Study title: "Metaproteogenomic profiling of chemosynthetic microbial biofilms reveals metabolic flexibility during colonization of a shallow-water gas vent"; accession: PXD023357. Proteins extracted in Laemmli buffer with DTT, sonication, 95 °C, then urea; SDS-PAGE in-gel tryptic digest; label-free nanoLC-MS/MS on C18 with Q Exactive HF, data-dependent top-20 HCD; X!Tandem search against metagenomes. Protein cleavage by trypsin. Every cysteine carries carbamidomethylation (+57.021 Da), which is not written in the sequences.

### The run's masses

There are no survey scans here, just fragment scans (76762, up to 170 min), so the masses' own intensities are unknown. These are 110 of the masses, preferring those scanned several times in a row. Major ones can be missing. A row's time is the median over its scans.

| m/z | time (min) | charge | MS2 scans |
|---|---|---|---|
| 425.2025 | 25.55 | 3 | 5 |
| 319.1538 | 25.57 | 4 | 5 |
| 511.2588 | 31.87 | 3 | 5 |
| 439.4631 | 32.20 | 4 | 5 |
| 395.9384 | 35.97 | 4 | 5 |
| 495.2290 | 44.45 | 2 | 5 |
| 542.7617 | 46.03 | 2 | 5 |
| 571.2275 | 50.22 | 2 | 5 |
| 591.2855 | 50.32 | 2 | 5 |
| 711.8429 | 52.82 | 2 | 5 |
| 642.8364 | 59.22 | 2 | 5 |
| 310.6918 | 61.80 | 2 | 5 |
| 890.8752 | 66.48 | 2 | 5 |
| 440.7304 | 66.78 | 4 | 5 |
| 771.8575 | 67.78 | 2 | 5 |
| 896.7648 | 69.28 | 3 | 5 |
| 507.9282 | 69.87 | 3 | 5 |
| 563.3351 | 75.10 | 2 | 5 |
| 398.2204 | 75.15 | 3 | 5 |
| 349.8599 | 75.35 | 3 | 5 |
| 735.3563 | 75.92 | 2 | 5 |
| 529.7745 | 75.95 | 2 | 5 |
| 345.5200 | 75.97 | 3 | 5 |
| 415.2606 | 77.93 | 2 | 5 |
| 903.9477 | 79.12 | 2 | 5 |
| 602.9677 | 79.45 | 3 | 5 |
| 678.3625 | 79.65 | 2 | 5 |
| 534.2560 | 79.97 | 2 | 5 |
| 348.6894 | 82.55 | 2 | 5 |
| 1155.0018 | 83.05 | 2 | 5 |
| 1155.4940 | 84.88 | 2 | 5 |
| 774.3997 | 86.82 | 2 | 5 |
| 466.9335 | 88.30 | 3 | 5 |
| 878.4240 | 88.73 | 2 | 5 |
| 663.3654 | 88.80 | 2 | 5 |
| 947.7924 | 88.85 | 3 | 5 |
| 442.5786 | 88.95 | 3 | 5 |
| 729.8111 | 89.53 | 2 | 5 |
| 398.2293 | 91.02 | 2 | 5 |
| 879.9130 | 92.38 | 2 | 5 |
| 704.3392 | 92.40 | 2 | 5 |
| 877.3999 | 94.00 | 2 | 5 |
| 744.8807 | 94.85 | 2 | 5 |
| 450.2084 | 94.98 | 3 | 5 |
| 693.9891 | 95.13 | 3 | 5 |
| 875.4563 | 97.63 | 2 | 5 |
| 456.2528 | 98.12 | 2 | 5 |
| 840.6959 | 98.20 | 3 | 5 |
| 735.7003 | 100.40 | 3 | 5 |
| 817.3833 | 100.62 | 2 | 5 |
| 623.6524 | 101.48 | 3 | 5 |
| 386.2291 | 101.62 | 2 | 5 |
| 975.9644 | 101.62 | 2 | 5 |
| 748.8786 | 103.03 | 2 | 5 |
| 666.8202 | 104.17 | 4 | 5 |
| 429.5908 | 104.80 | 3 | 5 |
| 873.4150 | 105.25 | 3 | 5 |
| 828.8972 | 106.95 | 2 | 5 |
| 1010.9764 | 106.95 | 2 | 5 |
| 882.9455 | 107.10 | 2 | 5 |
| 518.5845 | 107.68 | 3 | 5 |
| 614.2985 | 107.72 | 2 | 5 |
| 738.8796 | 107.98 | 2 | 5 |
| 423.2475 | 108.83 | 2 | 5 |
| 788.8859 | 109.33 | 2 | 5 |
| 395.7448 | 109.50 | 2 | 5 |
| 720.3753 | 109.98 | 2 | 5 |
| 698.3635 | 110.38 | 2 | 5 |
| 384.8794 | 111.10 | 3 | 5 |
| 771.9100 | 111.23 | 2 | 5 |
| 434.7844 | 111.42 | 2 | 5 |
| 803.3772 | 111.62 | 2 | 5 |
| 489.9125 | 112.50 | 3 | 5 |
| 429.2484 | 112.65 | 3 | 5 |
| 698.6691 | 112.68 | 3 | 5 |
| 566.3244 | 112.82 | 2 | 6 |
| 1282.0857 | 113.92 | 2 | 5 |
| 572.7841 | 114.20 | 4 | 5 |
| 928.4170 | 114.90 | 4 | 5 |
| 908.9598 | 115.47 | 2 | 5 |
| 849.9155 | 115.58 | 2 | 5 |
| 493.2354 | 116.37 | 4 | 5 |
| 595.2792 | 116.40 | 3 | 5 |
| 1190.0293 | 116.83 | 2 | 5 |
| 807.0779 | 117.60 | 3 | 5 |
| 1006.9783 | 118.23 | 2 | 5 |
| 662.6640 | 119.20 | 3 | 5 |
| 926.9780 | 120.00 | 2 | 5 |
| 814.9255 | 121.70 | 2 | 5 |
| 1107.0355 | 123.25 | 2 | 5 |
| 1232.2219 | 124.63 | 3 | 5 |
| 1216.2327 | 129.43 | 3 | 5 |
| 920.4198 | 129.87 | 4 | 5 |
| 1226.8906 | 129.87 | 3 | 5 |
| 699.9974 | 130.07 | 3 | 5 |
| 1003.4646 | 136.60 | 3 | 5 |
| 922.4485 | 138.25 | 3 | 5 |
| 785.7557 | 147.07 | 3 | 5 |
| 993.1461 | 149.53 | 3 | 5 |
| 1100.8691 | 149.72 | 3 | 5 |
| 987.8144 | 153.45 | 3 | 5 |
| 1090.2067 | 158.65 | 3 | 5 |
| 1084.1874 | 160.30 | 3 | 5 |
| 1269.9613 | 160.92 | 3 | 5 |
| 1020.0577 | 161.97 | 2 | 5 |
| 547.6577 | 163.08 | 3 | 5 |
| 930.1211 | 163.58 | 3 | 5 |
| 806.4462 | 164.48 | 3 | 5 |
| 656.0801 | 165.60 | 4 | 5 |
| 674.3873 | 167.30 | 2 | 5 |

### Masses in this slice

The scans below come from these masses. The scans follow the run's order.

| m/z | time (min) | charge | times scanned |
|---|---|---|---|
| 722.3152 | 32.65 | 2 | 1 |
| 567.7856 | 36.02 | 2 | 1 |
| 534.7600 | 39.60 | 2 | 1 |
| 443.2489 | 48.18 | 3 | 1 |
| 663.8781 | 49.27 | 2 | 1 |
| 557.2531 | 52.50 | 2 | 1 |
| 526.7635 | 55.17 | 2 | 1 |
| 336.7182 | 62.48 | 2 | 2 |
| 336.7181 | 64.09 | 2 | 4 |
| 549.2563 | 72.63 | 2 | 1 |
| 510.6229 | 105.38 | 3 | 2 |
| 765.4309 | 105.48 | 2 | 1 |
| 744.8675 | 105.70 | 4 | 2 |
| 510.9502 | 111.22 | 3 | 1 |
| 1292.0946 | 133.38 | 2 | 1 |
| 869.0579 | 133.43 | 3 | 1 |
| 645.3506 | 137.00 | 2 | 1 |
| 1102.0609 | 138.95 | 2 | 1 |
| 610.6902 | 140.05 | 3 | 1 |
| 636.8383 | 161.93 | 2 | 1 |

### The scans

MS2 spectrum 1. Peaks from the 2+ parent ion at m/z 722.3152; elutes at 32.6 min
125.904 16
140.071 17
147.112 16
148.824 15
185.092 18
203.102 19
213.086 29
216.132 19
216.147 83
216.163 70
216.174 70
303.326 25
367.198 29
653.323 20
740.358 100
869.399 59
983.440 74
Rank 1: ETTENESTNAGYK
P(correct): 99%
Peak labels:
- 147.11: y1
- 203.10: a2
- 213.09: b2-H2O
- 367.20: y3
- 653.32: y6
- 740.36: y7
- 869.40: y8
- 983.44: y9

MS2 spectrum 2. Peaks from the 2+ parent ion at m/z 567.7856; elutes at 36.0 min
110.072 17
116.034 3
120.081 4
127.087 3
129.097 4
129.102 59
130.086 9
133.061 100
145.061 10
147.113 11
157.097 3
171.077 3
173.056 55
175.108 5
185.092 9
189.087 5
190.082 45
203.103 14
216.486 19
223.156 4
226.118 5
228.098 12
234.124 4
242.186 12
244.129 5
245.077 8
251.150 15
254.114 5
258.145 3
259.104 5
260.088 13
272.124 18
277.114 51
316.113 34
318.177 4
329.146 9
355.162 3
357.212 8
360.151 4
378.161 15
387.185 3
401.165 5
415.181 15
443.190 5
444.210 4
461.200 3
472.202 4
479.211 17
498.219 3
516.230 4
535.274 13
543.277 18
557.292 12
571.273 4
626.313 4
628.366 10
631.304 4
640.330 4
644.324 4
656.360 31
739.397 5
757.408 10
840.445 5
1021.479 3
Rank 1: IKDEAVTTSGN
P(correct): 99%
Peak labels:
- 116.03: y1-NH3
- 133.06: y1
- 145.06: internal-SG
- 171.08: internal-TS-H2O
- 173.06: y2-NH3
- 175.11: internal-TT-CO
- 185.09: internal-TT-H2O
- 189.09: internal-TS
- 190.08: y2
- 203.10: internal-TT
- 242.19: b2
- 244.13: internal-KD
- 245.08: internal-DE
- 259.10: y3-H2O
- 260.09: y3-NH3
- 277.11: y3
- 316.11: internal-DEA
- 357.21: b3
- 360.15: y4-H2O
- 378.16: y4
- 415.18: internal-DEAV
- 444.21: internal-KDEA
- 461.20: y5-H2O
- 479.21: y5
- 557.29: b5
- 628.37: a6
- 631.30: y7-H2O
- 656.36: b6
- 739.40: b7-H2O
- 757.41: b7
- 840.45: b8-H2O
- 1021.48: y10

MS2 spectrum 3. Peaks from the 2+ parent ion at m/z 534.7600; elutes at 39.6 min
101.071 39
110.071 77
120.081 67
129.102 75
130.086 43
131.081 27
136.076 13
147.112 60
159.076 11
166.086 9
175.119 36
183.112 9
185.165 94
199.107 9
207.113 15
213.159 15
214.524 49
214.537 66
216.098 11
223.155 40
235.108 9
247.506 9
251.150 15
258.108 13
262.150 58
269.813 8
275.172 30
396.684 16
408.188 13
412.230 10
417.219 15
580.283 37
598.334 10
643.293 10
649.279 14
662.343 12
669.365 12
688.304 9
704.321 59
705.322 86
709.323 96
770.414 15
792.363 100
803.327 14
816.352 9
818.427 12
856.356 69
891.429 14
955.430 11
Rank 1: IVM(ox)EYQNR
P(correct): 99%
Peak labels:
- 101.07: Q immonium
- 136.08: Y immonium
- 175.12: y1
- 185.17: a2
- 213.16: b2
- 417.22: y3
- 580.28: y4
- 709.32: y5
- 792.36: y6-CH4SO
- 856.36: y6
- 891.43: y7-CH4SO
- 955.43: y7

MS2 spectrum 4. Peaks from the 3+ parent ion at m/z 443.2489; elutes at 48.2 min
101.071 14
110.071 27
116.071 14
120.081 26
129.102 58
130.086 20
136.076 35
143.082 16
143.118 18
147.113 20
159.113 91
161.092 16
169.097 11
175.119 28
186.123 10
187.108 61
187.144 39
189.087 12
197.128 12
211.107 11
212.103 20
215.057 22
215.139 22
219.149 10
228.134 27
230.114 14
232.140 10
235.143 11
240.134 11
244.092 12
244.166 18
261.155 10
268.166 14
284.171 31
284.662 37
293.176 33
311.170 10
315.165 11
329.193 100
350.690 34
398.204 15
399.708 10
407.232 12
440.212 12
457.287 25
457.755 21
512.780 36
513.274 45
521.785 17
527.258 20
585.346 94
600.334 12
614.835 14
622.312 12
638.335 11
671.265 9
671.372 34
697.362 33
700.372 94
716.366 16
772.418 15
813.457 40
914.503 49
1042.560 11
Rank 1: VSVQTLN(deam)QKPGR
P(correct): 99%
Peak labels:
- 101.07: Q immonium
- 159.11: a2
- 169.10: b2-H2O
- 175.12: y1
- 187.11: b2
- 187.14: internal-TL-CO
- 197.13: internal-TL-H2O
- 212.10: internal-QT-H2O
- 215.14: internal-TL
- 228.13: internal-VQ
- 230.11: internal-QT
- 232.14: y2
- 244.09: internal-N(deam)Q
- 268.17: b3-H2O
- 284.66: y5-NH3^2
- 293.18: y5^2
- 315.17: internal-SVQ
- 329.19: y3
- 350.69: y6^2
- 407.23: y7^2
- 457.29: y4
- 457.76: y8^2
- 512.78: y9-H2O^2
- 513.27: y9-NH3^2
- 521.79: y9^2
- 585.35: y5
- 614.84: y11^2
- 700.37: y6
- 813.46: y7
- 914.50: y8
- 1042.56: y9

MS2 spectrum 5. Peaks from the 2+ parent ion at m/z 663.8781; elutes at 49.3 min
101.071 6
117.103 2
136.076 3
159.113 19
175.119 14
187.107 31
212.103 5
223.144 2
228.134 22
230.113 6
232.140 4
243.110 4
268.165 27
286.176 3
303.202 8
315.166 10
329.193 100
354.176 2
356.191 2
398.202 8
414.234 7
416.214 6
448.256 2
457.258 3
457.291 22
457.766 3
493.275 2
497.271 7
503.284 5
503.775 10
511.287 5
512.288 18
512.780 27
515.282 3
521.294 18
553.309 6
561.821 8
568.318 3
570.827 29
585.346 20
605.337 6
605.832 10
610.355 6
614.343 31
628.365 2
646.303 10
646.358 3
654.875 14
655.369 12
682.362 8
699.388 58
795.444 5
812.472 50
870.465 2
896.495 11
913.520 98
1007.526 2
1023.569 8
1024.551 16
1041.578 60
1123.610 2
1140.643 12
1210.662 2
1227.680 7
Relative to scan 4, this peptide measures about 0.98 Da lighter. Shared peaks include scan 4's b2, y1, y2, y3, y4 and y5. Shifted by that mass, divided by the ion's charge: scan 4's y6 to 699.39, y7 to 812.47, y8 to 913.52, y9 to 1041.58, y9^2 to 521.29.
Rank 1: VSVQTLNQKPGR
P(correct): 99%
Peak labels:
- 101.07: Q immonium
- 159.11: a2
- 175.12: y1
- 187.11: b2
- 212.10: internal-QT-H2O
- 228.13: internal-VQ
- 230.11: internal-QT
- 232.14: y2
- 243.11: internal-NQ
- 268.17: b3-H2O
- 286.18: b3
- 315.17: internal-SVQ
- 329.19: y3
- 356.19: internal-LNQ
- 414.23: b4
- 416.21: internal-SVQT
- 448.26: y8-H2O^2
- 457.29: y4
- 497.27: b5-H2O
- 512.29: y9-H2O^2
- 512.78: y9-NH3^2
- 515.28: b5
- 521.29: y9^2
- 561.82: y10-H2O^2
- 568.32: y5-NH3
- 570.83: y10^2
- 585.35: y5
- 605.34: y11-H2O^2
- 605.83: y11-NH3^2
- 610.36: b6-H2O
- 614.34: y11^2
- 628.37: b6
- 654.88: p-H2O^2
- 655.37: p-NH3^2
- 682.36: y6-NH3
- 699.39: y6
- 795.44: y7-NH3
- 812.47: y7
- 870.47: b8
- 896.50: y8-NH3
- 913.52: y8
- 1023.57: y9-H2O
- 1024.55: y9-NH3
- 1041.58: y9
- 1123.61: y10-NH3
- 1140.64: y10
- 1210.66: y11-NH3
- 1227.68: y11

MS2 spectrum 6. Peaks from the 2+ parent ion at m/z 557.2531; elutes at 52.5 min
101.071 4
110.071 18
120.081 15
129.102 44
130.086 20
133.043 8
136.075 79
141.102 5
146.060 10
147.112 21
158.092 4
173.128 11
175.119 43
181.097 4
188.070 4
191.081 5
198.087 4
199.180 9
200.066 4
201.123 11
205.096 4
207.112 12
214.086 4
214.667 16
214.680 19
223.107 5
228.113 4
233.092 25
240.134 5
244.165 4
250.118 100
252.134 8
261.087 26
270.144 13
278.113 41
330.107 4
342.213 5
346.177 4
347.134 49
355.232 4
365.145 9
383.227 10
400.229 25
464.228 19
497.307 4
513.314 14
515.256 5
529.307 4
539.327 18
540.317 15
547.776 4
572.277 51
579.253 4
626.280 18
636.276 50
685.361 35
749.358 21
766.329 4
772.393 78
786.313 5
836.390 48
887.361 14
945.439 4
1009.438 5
Rank 1: NYSIGDAM(ox)AR
P(correct): 99%
Peak labels:
- 136.08: Y immonium
- 158.09: y1-NH3
- 173.13: internal-SI-CO
- 175.12: y1
- 201.12: internal-SI
- 250.12: a2
- 261.09: b2-NH3
- 278.11: b2
- 347.13: b3-H2O
- 365.15: b3
- 400.23: y4-CH4SO
- 464.23: y4
- 515.26: y5-CH4SO
- 572.28: y6-CH4SO
- 579.25: y5
- 636.28: y6
- 685.36: y7-CH4SO
- 749.36: y7
- 772.39: y8-CH4SO
- 836.39: y8

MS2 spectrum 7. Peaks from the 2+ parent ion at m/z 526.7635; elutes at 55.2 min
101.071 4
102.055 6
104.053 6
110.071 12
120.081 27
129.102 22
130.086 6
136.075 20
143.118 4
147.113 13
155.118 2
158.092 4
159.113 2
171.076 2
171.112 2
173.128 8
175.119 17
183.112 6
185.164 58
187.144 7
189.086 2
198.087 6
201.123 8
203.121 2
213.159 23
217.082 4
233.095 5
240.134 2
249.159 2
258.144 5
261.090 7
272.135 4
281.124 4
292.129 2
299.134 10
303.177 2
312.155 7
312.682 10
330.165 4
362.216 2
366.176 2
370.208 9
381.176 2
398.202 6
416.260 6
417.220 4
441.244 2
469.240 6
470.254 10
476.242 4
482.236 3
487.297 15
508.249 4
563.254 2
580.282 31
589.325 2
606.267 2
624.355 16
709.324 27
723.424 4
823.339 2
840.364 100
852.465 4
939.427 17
Relative to scan 3, the neutral mass is about 15.99 Da lighter. Shared peaks include that scan's b2, y1, y3, y4 and y5. Moved by the same mass: that scan's y6 to 840.36, y7 to 939.43.
Rank 1: IVMEYQNR
P(correct): 99%
Peak labels:
- 101.07: Q immonium
- 102.06: E immonium
- 104.05: M immonium
- 136.08: Y immonium
- 158.09: y1-NH3
- 175.12: y1
- 185.16: a2
- 213.16: b2
- 233.10: internal-ME-CO
- 261.09: internal-ME
- 272.14: y2-NH3
- 292.13: internal-YQ
- 417.22: y3
- 563.25: y4-NH3
- 580.28: y4
- 709.32: y5
- 823.34: y6-NH3
- 840.36: y6
- 939.43: y7

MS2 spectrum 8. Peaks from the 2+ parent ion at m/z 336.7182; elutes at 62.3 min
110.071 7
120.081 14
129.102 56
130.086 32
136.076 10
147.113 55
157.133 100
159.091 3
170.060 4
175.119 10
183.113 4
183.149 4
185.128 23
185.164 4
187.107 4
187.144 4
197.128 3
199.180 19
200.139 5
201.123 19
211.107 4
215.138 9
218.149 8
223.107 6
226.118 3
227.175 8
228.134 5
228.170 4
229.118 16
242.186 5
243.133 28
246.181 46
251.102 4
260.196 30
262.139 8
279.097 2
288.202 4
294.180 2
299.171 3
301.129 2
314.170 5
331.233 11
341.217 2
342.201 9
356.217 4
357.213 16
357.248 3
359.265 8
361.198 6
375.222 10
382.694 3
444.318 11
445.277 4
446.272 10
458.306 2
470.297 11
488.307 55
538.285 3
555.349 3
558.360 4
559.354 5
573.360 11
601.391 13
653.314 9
Rank 1: AIIATLA
P(correct): 5%
Runners-up: ALLATLA (5%); ALIATLA (5%); ALIATIA (5%)
Leucine and isoleucine cannot be told apart here.
Peak labels, assuming the first:
- 157.13: a2
- 185.13: b2
- 357.21: y4-H2O
- 375.22: y4
- 470.30: b5
- 488.31: y5
- 601.39: y6

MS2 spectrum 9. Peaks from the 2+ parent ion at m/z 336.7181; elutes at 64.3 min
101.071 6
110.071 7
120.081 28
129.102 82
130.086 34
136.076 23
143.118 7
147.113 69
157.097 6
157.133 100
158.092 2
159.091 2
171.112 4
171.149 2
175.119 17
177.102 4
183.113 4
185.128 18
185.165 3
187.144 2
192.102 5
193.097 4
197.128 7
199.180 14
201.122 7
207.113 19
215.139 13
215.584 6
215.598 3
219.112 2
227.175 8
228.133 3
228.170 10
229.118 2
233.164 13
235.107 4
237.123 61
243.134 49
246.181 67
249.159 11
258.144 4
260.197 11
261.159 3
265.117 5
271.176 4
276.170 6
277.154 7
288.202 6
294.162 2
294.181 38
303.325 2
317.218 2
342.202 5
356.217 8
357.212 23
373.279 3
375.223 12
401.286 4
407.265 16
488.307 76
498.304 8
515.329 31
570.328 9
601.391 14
Rank 1: no confident match

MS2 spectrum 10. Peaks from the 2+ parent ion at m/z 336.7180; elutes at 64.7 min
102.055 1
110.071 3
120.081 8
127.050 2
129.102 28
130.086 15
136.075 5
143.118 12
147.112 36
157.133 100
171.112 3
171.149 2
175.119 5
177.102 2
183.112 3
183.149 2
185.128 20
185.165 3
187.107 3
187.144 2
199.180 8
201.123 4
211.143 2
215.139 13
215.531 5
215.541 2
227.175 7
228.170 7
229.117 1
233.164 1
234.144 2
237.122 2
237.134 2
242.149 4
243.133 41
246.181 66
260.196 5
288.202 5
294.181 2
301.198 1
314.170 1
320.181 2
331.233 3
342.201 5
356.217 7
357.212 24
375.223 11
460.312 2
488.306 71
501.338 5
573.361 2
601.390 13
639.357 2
Rank 1: no reliable match

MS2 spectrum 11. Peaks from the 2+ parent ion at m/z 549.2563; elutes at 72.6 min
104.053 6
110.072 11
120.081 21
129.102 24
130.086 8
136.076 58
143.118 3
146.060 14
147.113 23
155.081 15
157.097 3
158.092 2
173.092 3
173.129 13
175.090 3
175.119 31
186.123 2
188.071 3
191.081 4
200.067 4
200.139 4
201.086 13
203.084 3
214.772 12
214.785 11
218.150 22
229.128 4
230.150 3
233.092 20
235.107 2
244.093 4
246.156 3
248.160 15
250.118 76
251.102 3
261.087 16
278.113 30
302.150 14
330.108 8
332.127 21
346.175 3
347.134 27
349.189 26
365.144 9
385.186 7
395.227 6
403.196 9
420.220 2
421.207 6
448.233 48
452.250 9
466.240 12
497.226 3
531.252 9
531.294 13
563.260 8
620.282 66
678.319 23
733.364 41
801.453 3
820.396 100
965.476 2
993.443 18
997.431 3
Compared with scan 6, the neutral mass is about 15.99 Da lighter. Shared peaks include that scan's b2, b3 and y1. Shifted by that mass: that scan's y4 to 448.23, y5 to 563.26, y6 to 620.28, y7 to 733.36, y8 to 820.40.
Rank 1: NYSIGDAMAR
P(correct): 99%
Peak labels:
- 104.05: M immonium
- 136.08: Y immonium
- 158.09: y1-NH3
- 175.09: internal-AM-CO
- 175.12: y1
- 203.08: internal-AM
- 229.13: y2-NH3
- 233.09: internal-YS-H2O
- 244.09: internal-GDA
- 246.16: y2
- 250.12: a2
- 251.10: internal-YS
- 261.09: b2-NH3
- 278.11: b2
- 347.13: b3-H2O
- 365.14: b3
- 421.21: internal-YSIG
- 448.23: y4
- 563.26: y5
- 620.28: y6
- 733.36: y7
- 820.40: y8

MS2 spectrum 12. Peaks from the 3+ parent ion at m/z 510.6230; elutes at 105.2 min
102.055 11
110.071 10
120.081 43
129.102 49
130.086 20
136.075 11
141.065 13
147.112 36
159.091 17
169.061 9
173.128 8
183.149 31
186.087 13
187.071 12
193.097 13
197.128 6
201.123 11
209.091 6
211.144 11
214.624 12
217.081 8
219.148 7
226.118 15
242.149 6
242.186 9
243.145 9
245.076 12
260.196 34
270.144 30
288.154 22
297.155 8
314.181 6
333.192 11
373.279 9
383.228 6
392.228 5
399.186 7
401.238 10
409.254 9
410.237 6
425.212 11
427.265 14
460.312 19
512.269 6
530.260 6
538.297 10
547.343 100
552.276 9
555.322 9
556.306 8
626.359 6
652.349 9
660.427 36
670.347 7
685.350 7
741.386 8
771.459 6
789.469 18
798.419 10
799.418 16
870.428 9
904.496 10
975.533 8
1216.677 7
Rank 1: ANKLQADEISSIIK
P(correct): 99%
Peak labels:
- 102.06: E immonium
- 129.10: y1-H2O
- 130.09: y1-NH3
- 147.11: y1
- 169.06: b2-NH3
- 173.13: internal-IS-CO
- 186.09: b2
- 187.07: internal-AD
- 201.12: internal-IS
- 217.08: internal-DE-CO
- 242.15: internal-LQ
- 242.19: y2-H2O
- 243.15: internal-NK
- 245.08: internal-DE
- 260.20: y2
- 270.14: internal-ISS-H2O
- 288.15: internal-ISS
- 297.16: b3-NH3
- 314.18: b3
- 373.28: y3
- 401.24: internal-ISSI
- 409.25: b4-H2O
- 410.24: b4-NH3
- 427.27: b4
- 460.31: y4
- 538.30: b5-NH3
- 547.34: y5
- 555.32: b5
- 626.36: b6
- 660.43: y6
- 741.39: b7
- 771.46: y7-H2O
- 789.47: y7
- 870.43: b8
- 904.50: y8
- 975.53: y9
- 1216.68: y11

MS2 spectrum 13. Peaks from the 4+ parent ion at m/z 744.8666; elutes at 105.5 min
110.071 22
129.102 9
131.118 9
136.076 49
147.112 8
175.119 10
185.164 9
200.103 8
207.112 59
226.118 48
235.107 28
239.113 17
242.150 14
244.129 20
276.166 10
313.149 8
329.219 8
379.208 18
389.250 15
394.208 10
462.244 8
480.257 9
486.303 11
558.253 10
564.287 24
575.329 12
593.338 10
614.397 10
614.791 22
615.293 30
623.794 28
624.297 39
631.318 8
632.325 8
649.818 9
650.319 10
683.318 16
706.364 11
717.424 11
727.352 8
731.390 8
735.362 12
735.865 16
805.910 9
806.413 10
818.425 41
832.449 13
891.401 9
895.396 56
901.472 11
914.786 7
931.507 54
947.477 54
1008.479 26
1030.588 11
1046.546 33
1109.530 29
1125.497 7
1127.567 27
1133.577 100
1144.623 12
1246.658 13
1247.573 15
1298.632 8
Rank 1: no confident match

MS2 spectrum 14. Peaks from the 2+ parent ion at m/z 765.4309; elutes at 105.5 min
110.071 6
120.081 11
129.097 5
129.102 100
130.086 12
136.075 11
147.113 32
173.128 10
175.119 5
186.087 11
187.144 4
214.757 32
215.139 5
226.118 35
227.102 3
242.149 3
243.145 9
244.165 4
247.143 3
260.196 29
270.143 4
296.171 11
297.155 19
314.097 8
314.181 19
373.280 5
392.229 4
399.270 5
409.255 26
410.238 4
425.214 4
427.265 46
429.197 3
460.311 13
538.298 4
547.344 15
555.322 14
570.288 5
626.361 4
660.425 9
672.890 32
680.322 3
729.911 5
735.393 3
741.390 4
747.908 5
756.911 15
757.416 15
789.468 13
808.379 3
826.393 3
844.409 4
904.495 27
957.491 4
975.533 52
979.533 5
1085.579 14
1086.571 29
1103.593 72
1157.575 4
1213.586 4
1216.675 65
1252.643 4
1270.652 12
The same neutral mass as scan 12, in a different charge state and at about the same time. The peaks in common include scan 12's y3, y4, y5, y6, y7, y8, y9 and y11.
Rank 1: ANKLQADEISSIIK
P(correct): 99%
Peak labels:
- 129.10: y1-H2O
- 130.09: y1-NH3
- 147.11: y1
- 186.09: b2
- 242.15: internal-LQ
- 243.15: internal-NK
- 260.20: y2
- 296.17: b3-H2O
- 297.16: b3-NH3
- 314.18: b3
- 373.28: y3
- 399.27: a4
- 409.26: b4-H2O
- 410.24: b4-NH3
- 427.27: b4
- 429.20: internal-ADEI
- 460.31: y4
- 538.30: b5-NH3
- 547.34: y5
- 555.32: b5
- 570.29: b11-H2O^2
- 626.36: b6
- 660.43: y6
- 672.89: y12^2
- 729.91: y13^2
- 741.39: b7
- 756.91: p-NH3^2
- 757.42: p-NH3^2 isotope
- 789.47: y7
- 904.50: y8
- 975.53: y9
- 1085.58: y10-H2O
- 1086.57: y10-NH3
- 1103.59: y10
- 1157.58: b11
- 1216.68: y11
- 1252.64: b12-H2O
- 1270.65: b12

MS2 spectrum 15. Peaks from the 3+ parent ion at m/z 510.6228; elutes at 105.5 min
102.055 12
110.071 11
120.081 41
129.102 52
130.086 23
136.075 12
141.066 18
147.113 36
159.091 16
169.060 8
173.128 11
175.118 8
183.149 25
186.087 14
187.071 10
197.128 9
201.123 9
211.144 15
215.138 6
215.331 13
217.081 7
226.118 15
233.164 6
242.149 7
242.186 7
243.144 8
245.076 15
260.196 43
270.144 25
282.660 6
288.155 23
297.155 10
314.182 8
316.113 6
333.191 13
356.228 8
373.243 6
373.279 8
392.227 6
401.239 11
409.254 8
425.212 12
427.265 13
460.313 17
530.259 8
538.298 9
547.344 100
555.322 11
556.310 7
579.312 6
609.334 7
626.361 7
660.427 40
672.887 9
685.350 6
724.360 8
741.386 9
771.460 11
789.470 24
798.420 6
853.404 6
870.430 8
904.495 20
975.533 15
Same precursor as scan 12 and at about the same time. Shared peaks include that scan's y2, y3, y4, y5, y6, y7, y8 and y9.
Rank 1: ANKLQADEISSIIK
P(correct): 99%
Peak labels:
- 102.06: E immonium
- 129.10: y1-H2O
- 130.09: y1-NH3
- 147.11: y1
- 169.06: b2-NH3
- 173.13: internal-IS-CO
- 186.09: b2
- 187.07: internal-AD
- 201.12: internal-IS
- 217.08: internal-DE-CO
- 242.15: internal-LQ
- 242.19: y2-H2O
- 243.14: internal-NK
- 245.08: internal-DE
- 260.20: y2
- 270.14: internal-ISS-H2O
- 288.16: internal-ISS
- 297.16: b3-NH3
- 314.18: b3
- 316.11: internal-ADE
- 356.23: internal-NKL
- 373.28: y3
- 401.24: internal-ISSI
- 409.25: b4-H2O
- 427.27: b4
- 460.31: y4
- 538.30: b5-NH3
- 547.34: y5
- 555.32: b5
- 609.33: b6-NH3
- 626.36: b6
- 660.43: y6
- 672.89: y12^2
- 724.36: b7-NH3
- 741.39: b7
- 771.46: y7-H2O
- 789.47: y7
- 853.40: b8-NH3
- 870.43: b8
- 904.50: y8
- 975.53: y9

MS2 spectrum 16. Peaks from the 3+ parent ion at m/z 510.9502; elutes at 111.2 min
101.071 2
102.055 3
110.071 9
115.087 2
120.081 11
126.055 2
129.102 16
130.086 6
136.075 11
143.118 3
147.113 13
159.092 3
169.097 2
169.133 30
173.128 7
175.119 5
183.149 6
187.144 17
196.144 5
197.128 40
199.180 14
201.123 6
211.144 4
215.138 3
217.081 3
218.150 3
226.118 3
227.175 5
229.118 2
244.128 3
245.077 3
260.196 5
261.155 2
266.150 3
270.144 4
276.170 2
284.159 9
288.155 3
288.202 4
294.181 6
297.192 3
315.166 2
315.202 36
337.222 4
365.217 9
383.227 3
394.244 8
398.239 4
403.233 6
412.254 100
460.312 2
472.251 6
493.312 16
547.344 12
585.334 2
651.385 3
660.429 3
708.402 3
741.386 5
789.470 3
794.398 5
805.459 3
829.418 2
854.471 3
Against scan 14, this peptide measures about 0.98 Da heavier. The peaks in common include scan 14's y1, y2, y4, y5, y6 and y7. Moved by the same mass: scan 14's b3 to 315.17.
Rank 1: AN(deam)KLQADEISSIIK
P(correct): 85%
Peak labels:
- 101.07: Q immonium
- 102.06: E immonium
- 129.10: y1-H2O
- 130.09: y1-NH3
- 147.11: y1
- 187.14: y3^2
- 260.20: y2
- 270.14: b5-NH3^2
- 315.17: b3
- 460.31: y4
- 547.34: y5
- 660.43: y6
- 789.47: y7

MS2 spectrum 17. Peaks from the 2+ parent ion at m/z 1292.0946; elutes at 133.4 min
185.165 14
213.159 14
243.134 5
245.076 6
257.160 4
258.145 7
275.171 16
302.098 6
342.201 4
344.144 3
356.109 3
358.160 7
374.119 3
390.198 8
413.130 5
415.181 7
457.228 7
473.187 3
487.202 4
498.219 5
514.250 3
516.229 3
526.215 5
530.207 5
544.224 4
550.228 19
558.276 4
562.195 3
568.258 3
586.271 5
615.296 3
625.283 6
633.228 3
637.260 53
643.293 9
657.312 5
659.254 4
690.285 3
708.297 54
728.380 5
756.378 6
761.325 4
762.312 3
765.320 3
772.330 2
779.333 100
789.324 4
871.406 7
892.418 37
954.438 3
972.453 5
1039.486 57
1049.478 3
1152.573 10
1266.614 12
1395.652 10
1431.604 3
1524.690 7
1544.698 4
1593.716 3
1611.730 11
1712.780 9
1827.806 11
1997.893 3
Rank 1: VLEDEGLETSEEN(deam)IFIAAACDQK selected as M+1
P(correct): 90%
Peak labels:
- 185.17: a2
- 213.16: b2
- 257.16: y2-H2O
- 258.15: y2-NH3
- 275.17: y2
- 342.20: b3
- 390.20: y3
- 457.23: b4
- 550.23: y4
- 558.28: a5
- 568.26: b5-H2O
- 586.27: b5
- 615.30: a6
- 625.28: b6-H2O
- 643.29: b6
- 728.38: a7
- 756.38: b7

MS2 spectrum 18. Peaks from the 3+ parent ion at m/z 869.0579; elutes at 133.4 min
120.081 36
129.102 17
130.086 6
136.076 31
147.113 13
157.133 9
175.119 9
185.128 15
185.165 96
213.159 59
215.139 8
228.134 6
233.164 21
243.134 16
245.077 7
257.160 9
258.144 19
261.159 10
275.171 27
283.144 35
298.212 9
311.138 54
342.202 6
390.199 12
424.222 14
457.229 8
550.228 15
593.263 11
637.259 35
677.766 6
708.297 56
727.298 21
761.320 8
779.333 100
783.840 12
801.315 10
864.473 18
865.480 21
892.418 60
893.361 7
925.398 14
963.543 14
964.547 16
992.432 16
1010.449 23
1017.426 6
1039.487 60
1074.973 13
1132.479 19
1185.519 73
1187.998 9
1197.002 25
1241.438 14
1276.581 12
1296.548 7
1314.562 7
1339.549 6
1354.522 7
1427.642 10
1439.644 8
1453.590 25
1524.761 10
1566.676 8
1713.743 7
Rank 1: VLEDEGLETSEENIFIAAACDQK + an aluminium ion in place of three protons (+23.958 Da) (site open)
P(correct): 40%
Peak labels:
- 120.08: F immonium
- 129.10: y1-H2O
- 130.09: y1-NH3
- 147.11: y1
- 185.17: a2
- 213.16: b2
- 257.16: y2-H2O
- 258.14: y2-NH3
- 275.17: y2
- 311.14: y5^2
- 342.20: b3
- 390.20: y3
- 457.23: b4
- 550.23: y4
- 925.40: y16^2
- 1010.45: y18^2
- 1074.97: y19^2
- 1132.48: y20^2
- 1188.00: y21-H2O^2
- 1197.00: y21^2

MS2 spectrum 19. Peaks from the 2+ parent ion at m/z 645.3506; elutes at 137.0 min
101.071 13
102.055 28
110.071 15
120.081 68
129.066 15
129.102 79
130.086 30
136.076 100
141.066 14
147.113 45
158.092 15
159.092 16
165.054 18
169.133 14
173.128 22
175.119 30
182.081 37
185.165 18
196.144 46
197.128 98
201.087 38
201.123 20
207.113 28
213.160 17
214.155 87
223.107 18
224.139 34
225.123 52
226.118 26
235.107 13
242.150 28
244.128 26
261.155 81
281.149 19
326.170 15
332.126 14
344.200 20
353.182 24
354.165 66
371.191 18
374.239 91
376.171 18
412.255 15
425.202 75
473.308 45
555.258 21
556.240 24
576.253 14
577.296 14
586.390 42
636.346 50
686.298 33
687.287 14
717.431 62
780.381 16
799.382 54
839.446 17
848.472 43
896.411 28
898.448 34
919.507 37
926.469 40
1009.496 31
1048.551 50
Rank 1: QLEAMMLVLNK
P(correct): 99%
Peak labels:
- 101.07: a1
- 102.06: E immonium
- 129.10: y1-H2O
- 130.09: y1-NH3
- 147.11: y1
- 185.17: internal-LV-CO
- 201.09: internal-EA
- 213.16: internal-LV
- 214.16: a2
- 224.14: b2-H2O
- 225.12: b2-NH3
- 242.15: b2
- 244.13: y2-NH3
- 261.16: y2
- 332.13: internal-EAM
- 344.20: internal-MLV
- 353.18: b3-H2O
- 354.17: b3-NH3
- 371.19: b3
- 374.24: y3
- 376.17: internal-MML
- 425.20: b4-NH3
- 473.31: y4
- 555.26: b5-H2O
- 556.24: b5-NH3
- 586.39: y5
- 636.35: p-H2O^2
- 686.30: b6-H2O
- 687.29: b6-NH3
- 717.43: y6
- 799.38: b7-H2O
- 848.47: y7
- 898.45: b8-H2O
- 919.51: y8
- 1048.55: y9

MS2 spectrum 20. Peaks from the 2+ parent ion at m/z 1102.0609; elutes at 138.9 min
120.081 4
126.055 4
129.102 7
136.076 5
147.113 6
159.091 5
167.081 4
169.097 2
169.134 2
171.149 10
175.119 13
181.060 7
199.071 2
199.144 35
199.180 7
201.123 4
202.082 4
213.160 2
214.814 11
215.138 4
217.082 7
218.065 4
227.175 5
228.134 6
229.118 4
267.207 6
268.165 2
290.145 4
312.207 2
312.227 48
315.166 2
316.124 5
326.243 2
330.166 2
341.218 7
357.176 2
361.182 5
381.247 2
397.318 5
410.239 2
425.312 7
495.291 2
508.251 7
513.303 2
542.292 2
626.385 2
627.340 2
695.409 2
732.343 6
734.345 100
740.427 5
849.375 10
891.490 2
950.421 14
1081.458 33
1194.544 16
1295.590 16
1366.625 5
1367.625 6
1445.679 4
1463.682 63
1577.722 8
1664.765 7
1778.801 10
Rank 1: VVLINSNPATIMTDPEFADR
P(correct): 99%
Peak labels:
- 120.08: F immonium
- 169.10: internal-PA
- 171.15: a2
- 175.12: y1
- 199.07: internal-TD-H2O
- 199.14: b2
- 199.18: internal-LI-CO
- 202.08: internal-NS
- 213.16: internal-VL
- 215.14: internal-TI
- 217.08: internal-TD
- 227.18: internal-LI
- 228.13: internal-IN
- 290.15: y2
- 312.23: b3
- 315.17: internal-INS
- 316.12: internal-NSN
- 326.24: internal-VLI
- 341.22: internal-LIN
- 361.18: y3
- 397.32: a4
- 425.31: b4
- 508.25: y4
- 626.39: b6
- 732.34: y13^2
- 734.35: y6
- 740.43: b7
- 849.38: y7
- 891.49: b9-NH3
- 950.42: y8
- 1081.46: y9
- 1194.54: y10
- 1295.59: y11
- 1366.63: y12
- 1367.63: y12 isotope
- 1445.68: y13-H2O
- 1463.68: y13
- 1577.72: y14
- 1664.77: y15
- 1778.80: y16

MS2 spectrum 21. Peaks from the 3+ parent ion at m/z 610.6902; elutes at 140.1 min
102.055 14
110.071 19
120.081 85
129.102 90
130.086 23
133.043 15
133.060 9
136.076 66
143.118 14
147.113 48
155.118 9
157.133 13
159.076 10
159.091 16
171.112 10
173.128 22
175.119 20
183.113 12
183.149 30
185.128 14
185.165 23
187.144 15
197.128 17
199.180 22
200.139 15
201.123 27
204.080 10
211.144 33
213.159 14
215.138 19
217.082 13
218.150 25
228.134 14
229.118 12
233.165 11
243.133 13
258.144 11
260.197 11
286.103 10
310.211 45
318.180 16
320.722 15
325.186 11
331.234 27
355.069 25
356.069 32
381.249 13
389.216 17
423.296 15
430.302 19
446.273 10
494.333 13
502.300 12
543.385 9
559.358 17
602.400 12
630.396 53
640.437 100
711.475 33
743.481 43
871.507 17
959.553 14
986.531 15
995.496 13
Rank 1: KIGFIALTDCAPLVIAK
P(correct): 99%
Peak labels:
- 120.08: F immonium
- 129.10: y1-H2O
- 130.09: y1-NH3
- 133.04: C(cam) immonium
- 147.11: y1
- 200.14: y2-H2O
- 201.12: y2-NH3
- 218.15: y2
- 310.21: internal-PLV
- 318.18: internal-IGF
- 320.72: y6^2
- 331.23: y3
- 381.25: internal-APLV
- 389.22: internal-GFIA
- 423.30: internal-PLVI
- 430.30: y4
- 446.27: b4
- 494.33: internal-PLVIA
- 543.39: y5
- 559.36: b5
- 602.40: a6
- 630.40: b6
- 640.44: y6
- 711.48: y7
- 743.48: b7
- 871.51: y8
- 959.55: b9
- 986.53: y9

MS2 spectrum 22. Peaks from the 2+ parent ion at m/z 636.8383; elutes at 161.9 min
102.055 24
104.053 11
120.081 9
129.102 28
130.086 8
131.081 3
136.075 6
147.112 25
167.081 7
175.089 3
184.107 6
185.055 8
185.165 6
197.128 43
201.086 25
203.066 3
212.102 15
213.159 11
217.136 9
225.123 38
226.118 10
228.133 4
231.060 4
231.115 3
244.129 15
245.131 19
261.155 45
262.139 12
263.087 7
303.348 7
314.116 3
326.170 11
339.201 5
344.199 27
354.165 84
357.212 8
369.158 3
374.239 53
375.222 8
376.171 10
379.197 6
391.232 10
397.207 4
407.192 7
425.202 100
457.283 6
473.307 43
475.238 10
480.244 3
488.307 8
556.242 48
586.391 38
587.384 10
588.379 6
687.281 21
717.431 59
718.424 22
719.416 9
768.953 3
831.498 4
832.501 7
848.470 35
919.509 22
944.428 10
Compared with scan 19, this peptide measures about 17.02 Da lighter. The peaks in common include scan 19's y1, y2, y3, y4, y5, y6, y7 and y8. Moved by the same mass: that scan's b2 to 225.12, b3 to 354.17.
Rank 1: (pyro)-QLEAMMLVLNK
P(correct): 99%
Peak labels:
- 102.06: E immonium
- 104.05: M immonium
- 129.10: y1-H2O
- 130.09: y1-NH3
- 147.11: y1
- 185.17: internal-LV-CO
- 197.13: a2
- 201.09: internal-EA
- 213.16: internal-LV
- 217.14: internal-ML-CO
- 225.12: b2
- 228.13: internal-LN
- 244.13: y2-NH3
- 245.13: internal-ML
- 261.16: y2
- 263.09: internal-MM
- 326.17: a3
- 344.20: internal-MLV
- 354.17: b3
- 357.21: y3-NH3
- 374.24: y3
- 376.17: internal-MML
- 397.21: a4
- 407.19: b4-H2O
- 425.20: b4
- 457.28: internal-MLVL
- 473.31: y4
- 475.24: internal-MMLV
- 556.24: b5
- 586.39: y5
- 687.28: b6
- 717.43: y6
- 848.47: y7
- 919.51: y8

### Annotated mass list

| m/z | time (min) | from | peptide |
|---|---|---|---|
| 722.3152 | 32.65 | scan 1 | ETTENESTNAGYK |
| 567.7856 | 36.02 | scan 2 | IKDEAVTTSGN |
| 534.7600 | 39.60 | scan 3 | IVM(ox)EYQNR |
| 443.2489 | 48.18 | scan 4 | VSVQTLN(deam)QKPGR |
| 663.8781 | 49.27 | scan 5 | VSVQTLNQKPGR |
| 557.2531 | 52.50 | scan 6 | NYSIGDAM(ox)AR |
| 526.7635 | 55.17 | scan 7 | IVMEYQNR |
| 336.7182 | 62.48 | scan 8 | AIIATLA (only a guess) |
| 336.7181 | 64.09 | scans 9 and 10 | not assigned |
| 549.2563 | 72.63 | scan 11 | NYSIGDAMAR |
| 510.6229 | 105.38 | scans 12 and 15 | ANKLQADEISSIIK |
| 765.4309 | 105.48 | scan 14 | ANKLQADEISSIIK |
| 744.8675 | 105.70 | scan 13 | not assigned |
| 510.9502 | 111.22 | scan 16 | AN(deam)KLQADEISSIIK |
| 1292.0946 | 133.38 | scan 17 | VLEDEGLETSEEN(deam)IFIAAACDQK selected as M+1 |
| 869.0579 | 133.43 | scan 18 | VLEDEGLETSEENIFIAAACDQK with an aluminium ion in place of three protons (+23.958 Da) (unlocalised) (only a guess) |
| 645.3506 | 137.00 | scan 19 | QLEAMMLVLNK |
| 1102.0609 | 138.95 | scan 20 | VVLINSNPATIMTDPEFADR |
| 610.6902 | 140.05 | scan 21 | KIGFIALTDCAPLVIAK |
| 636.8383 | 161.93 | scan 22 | (pyro)-QLEAMMLVLNK |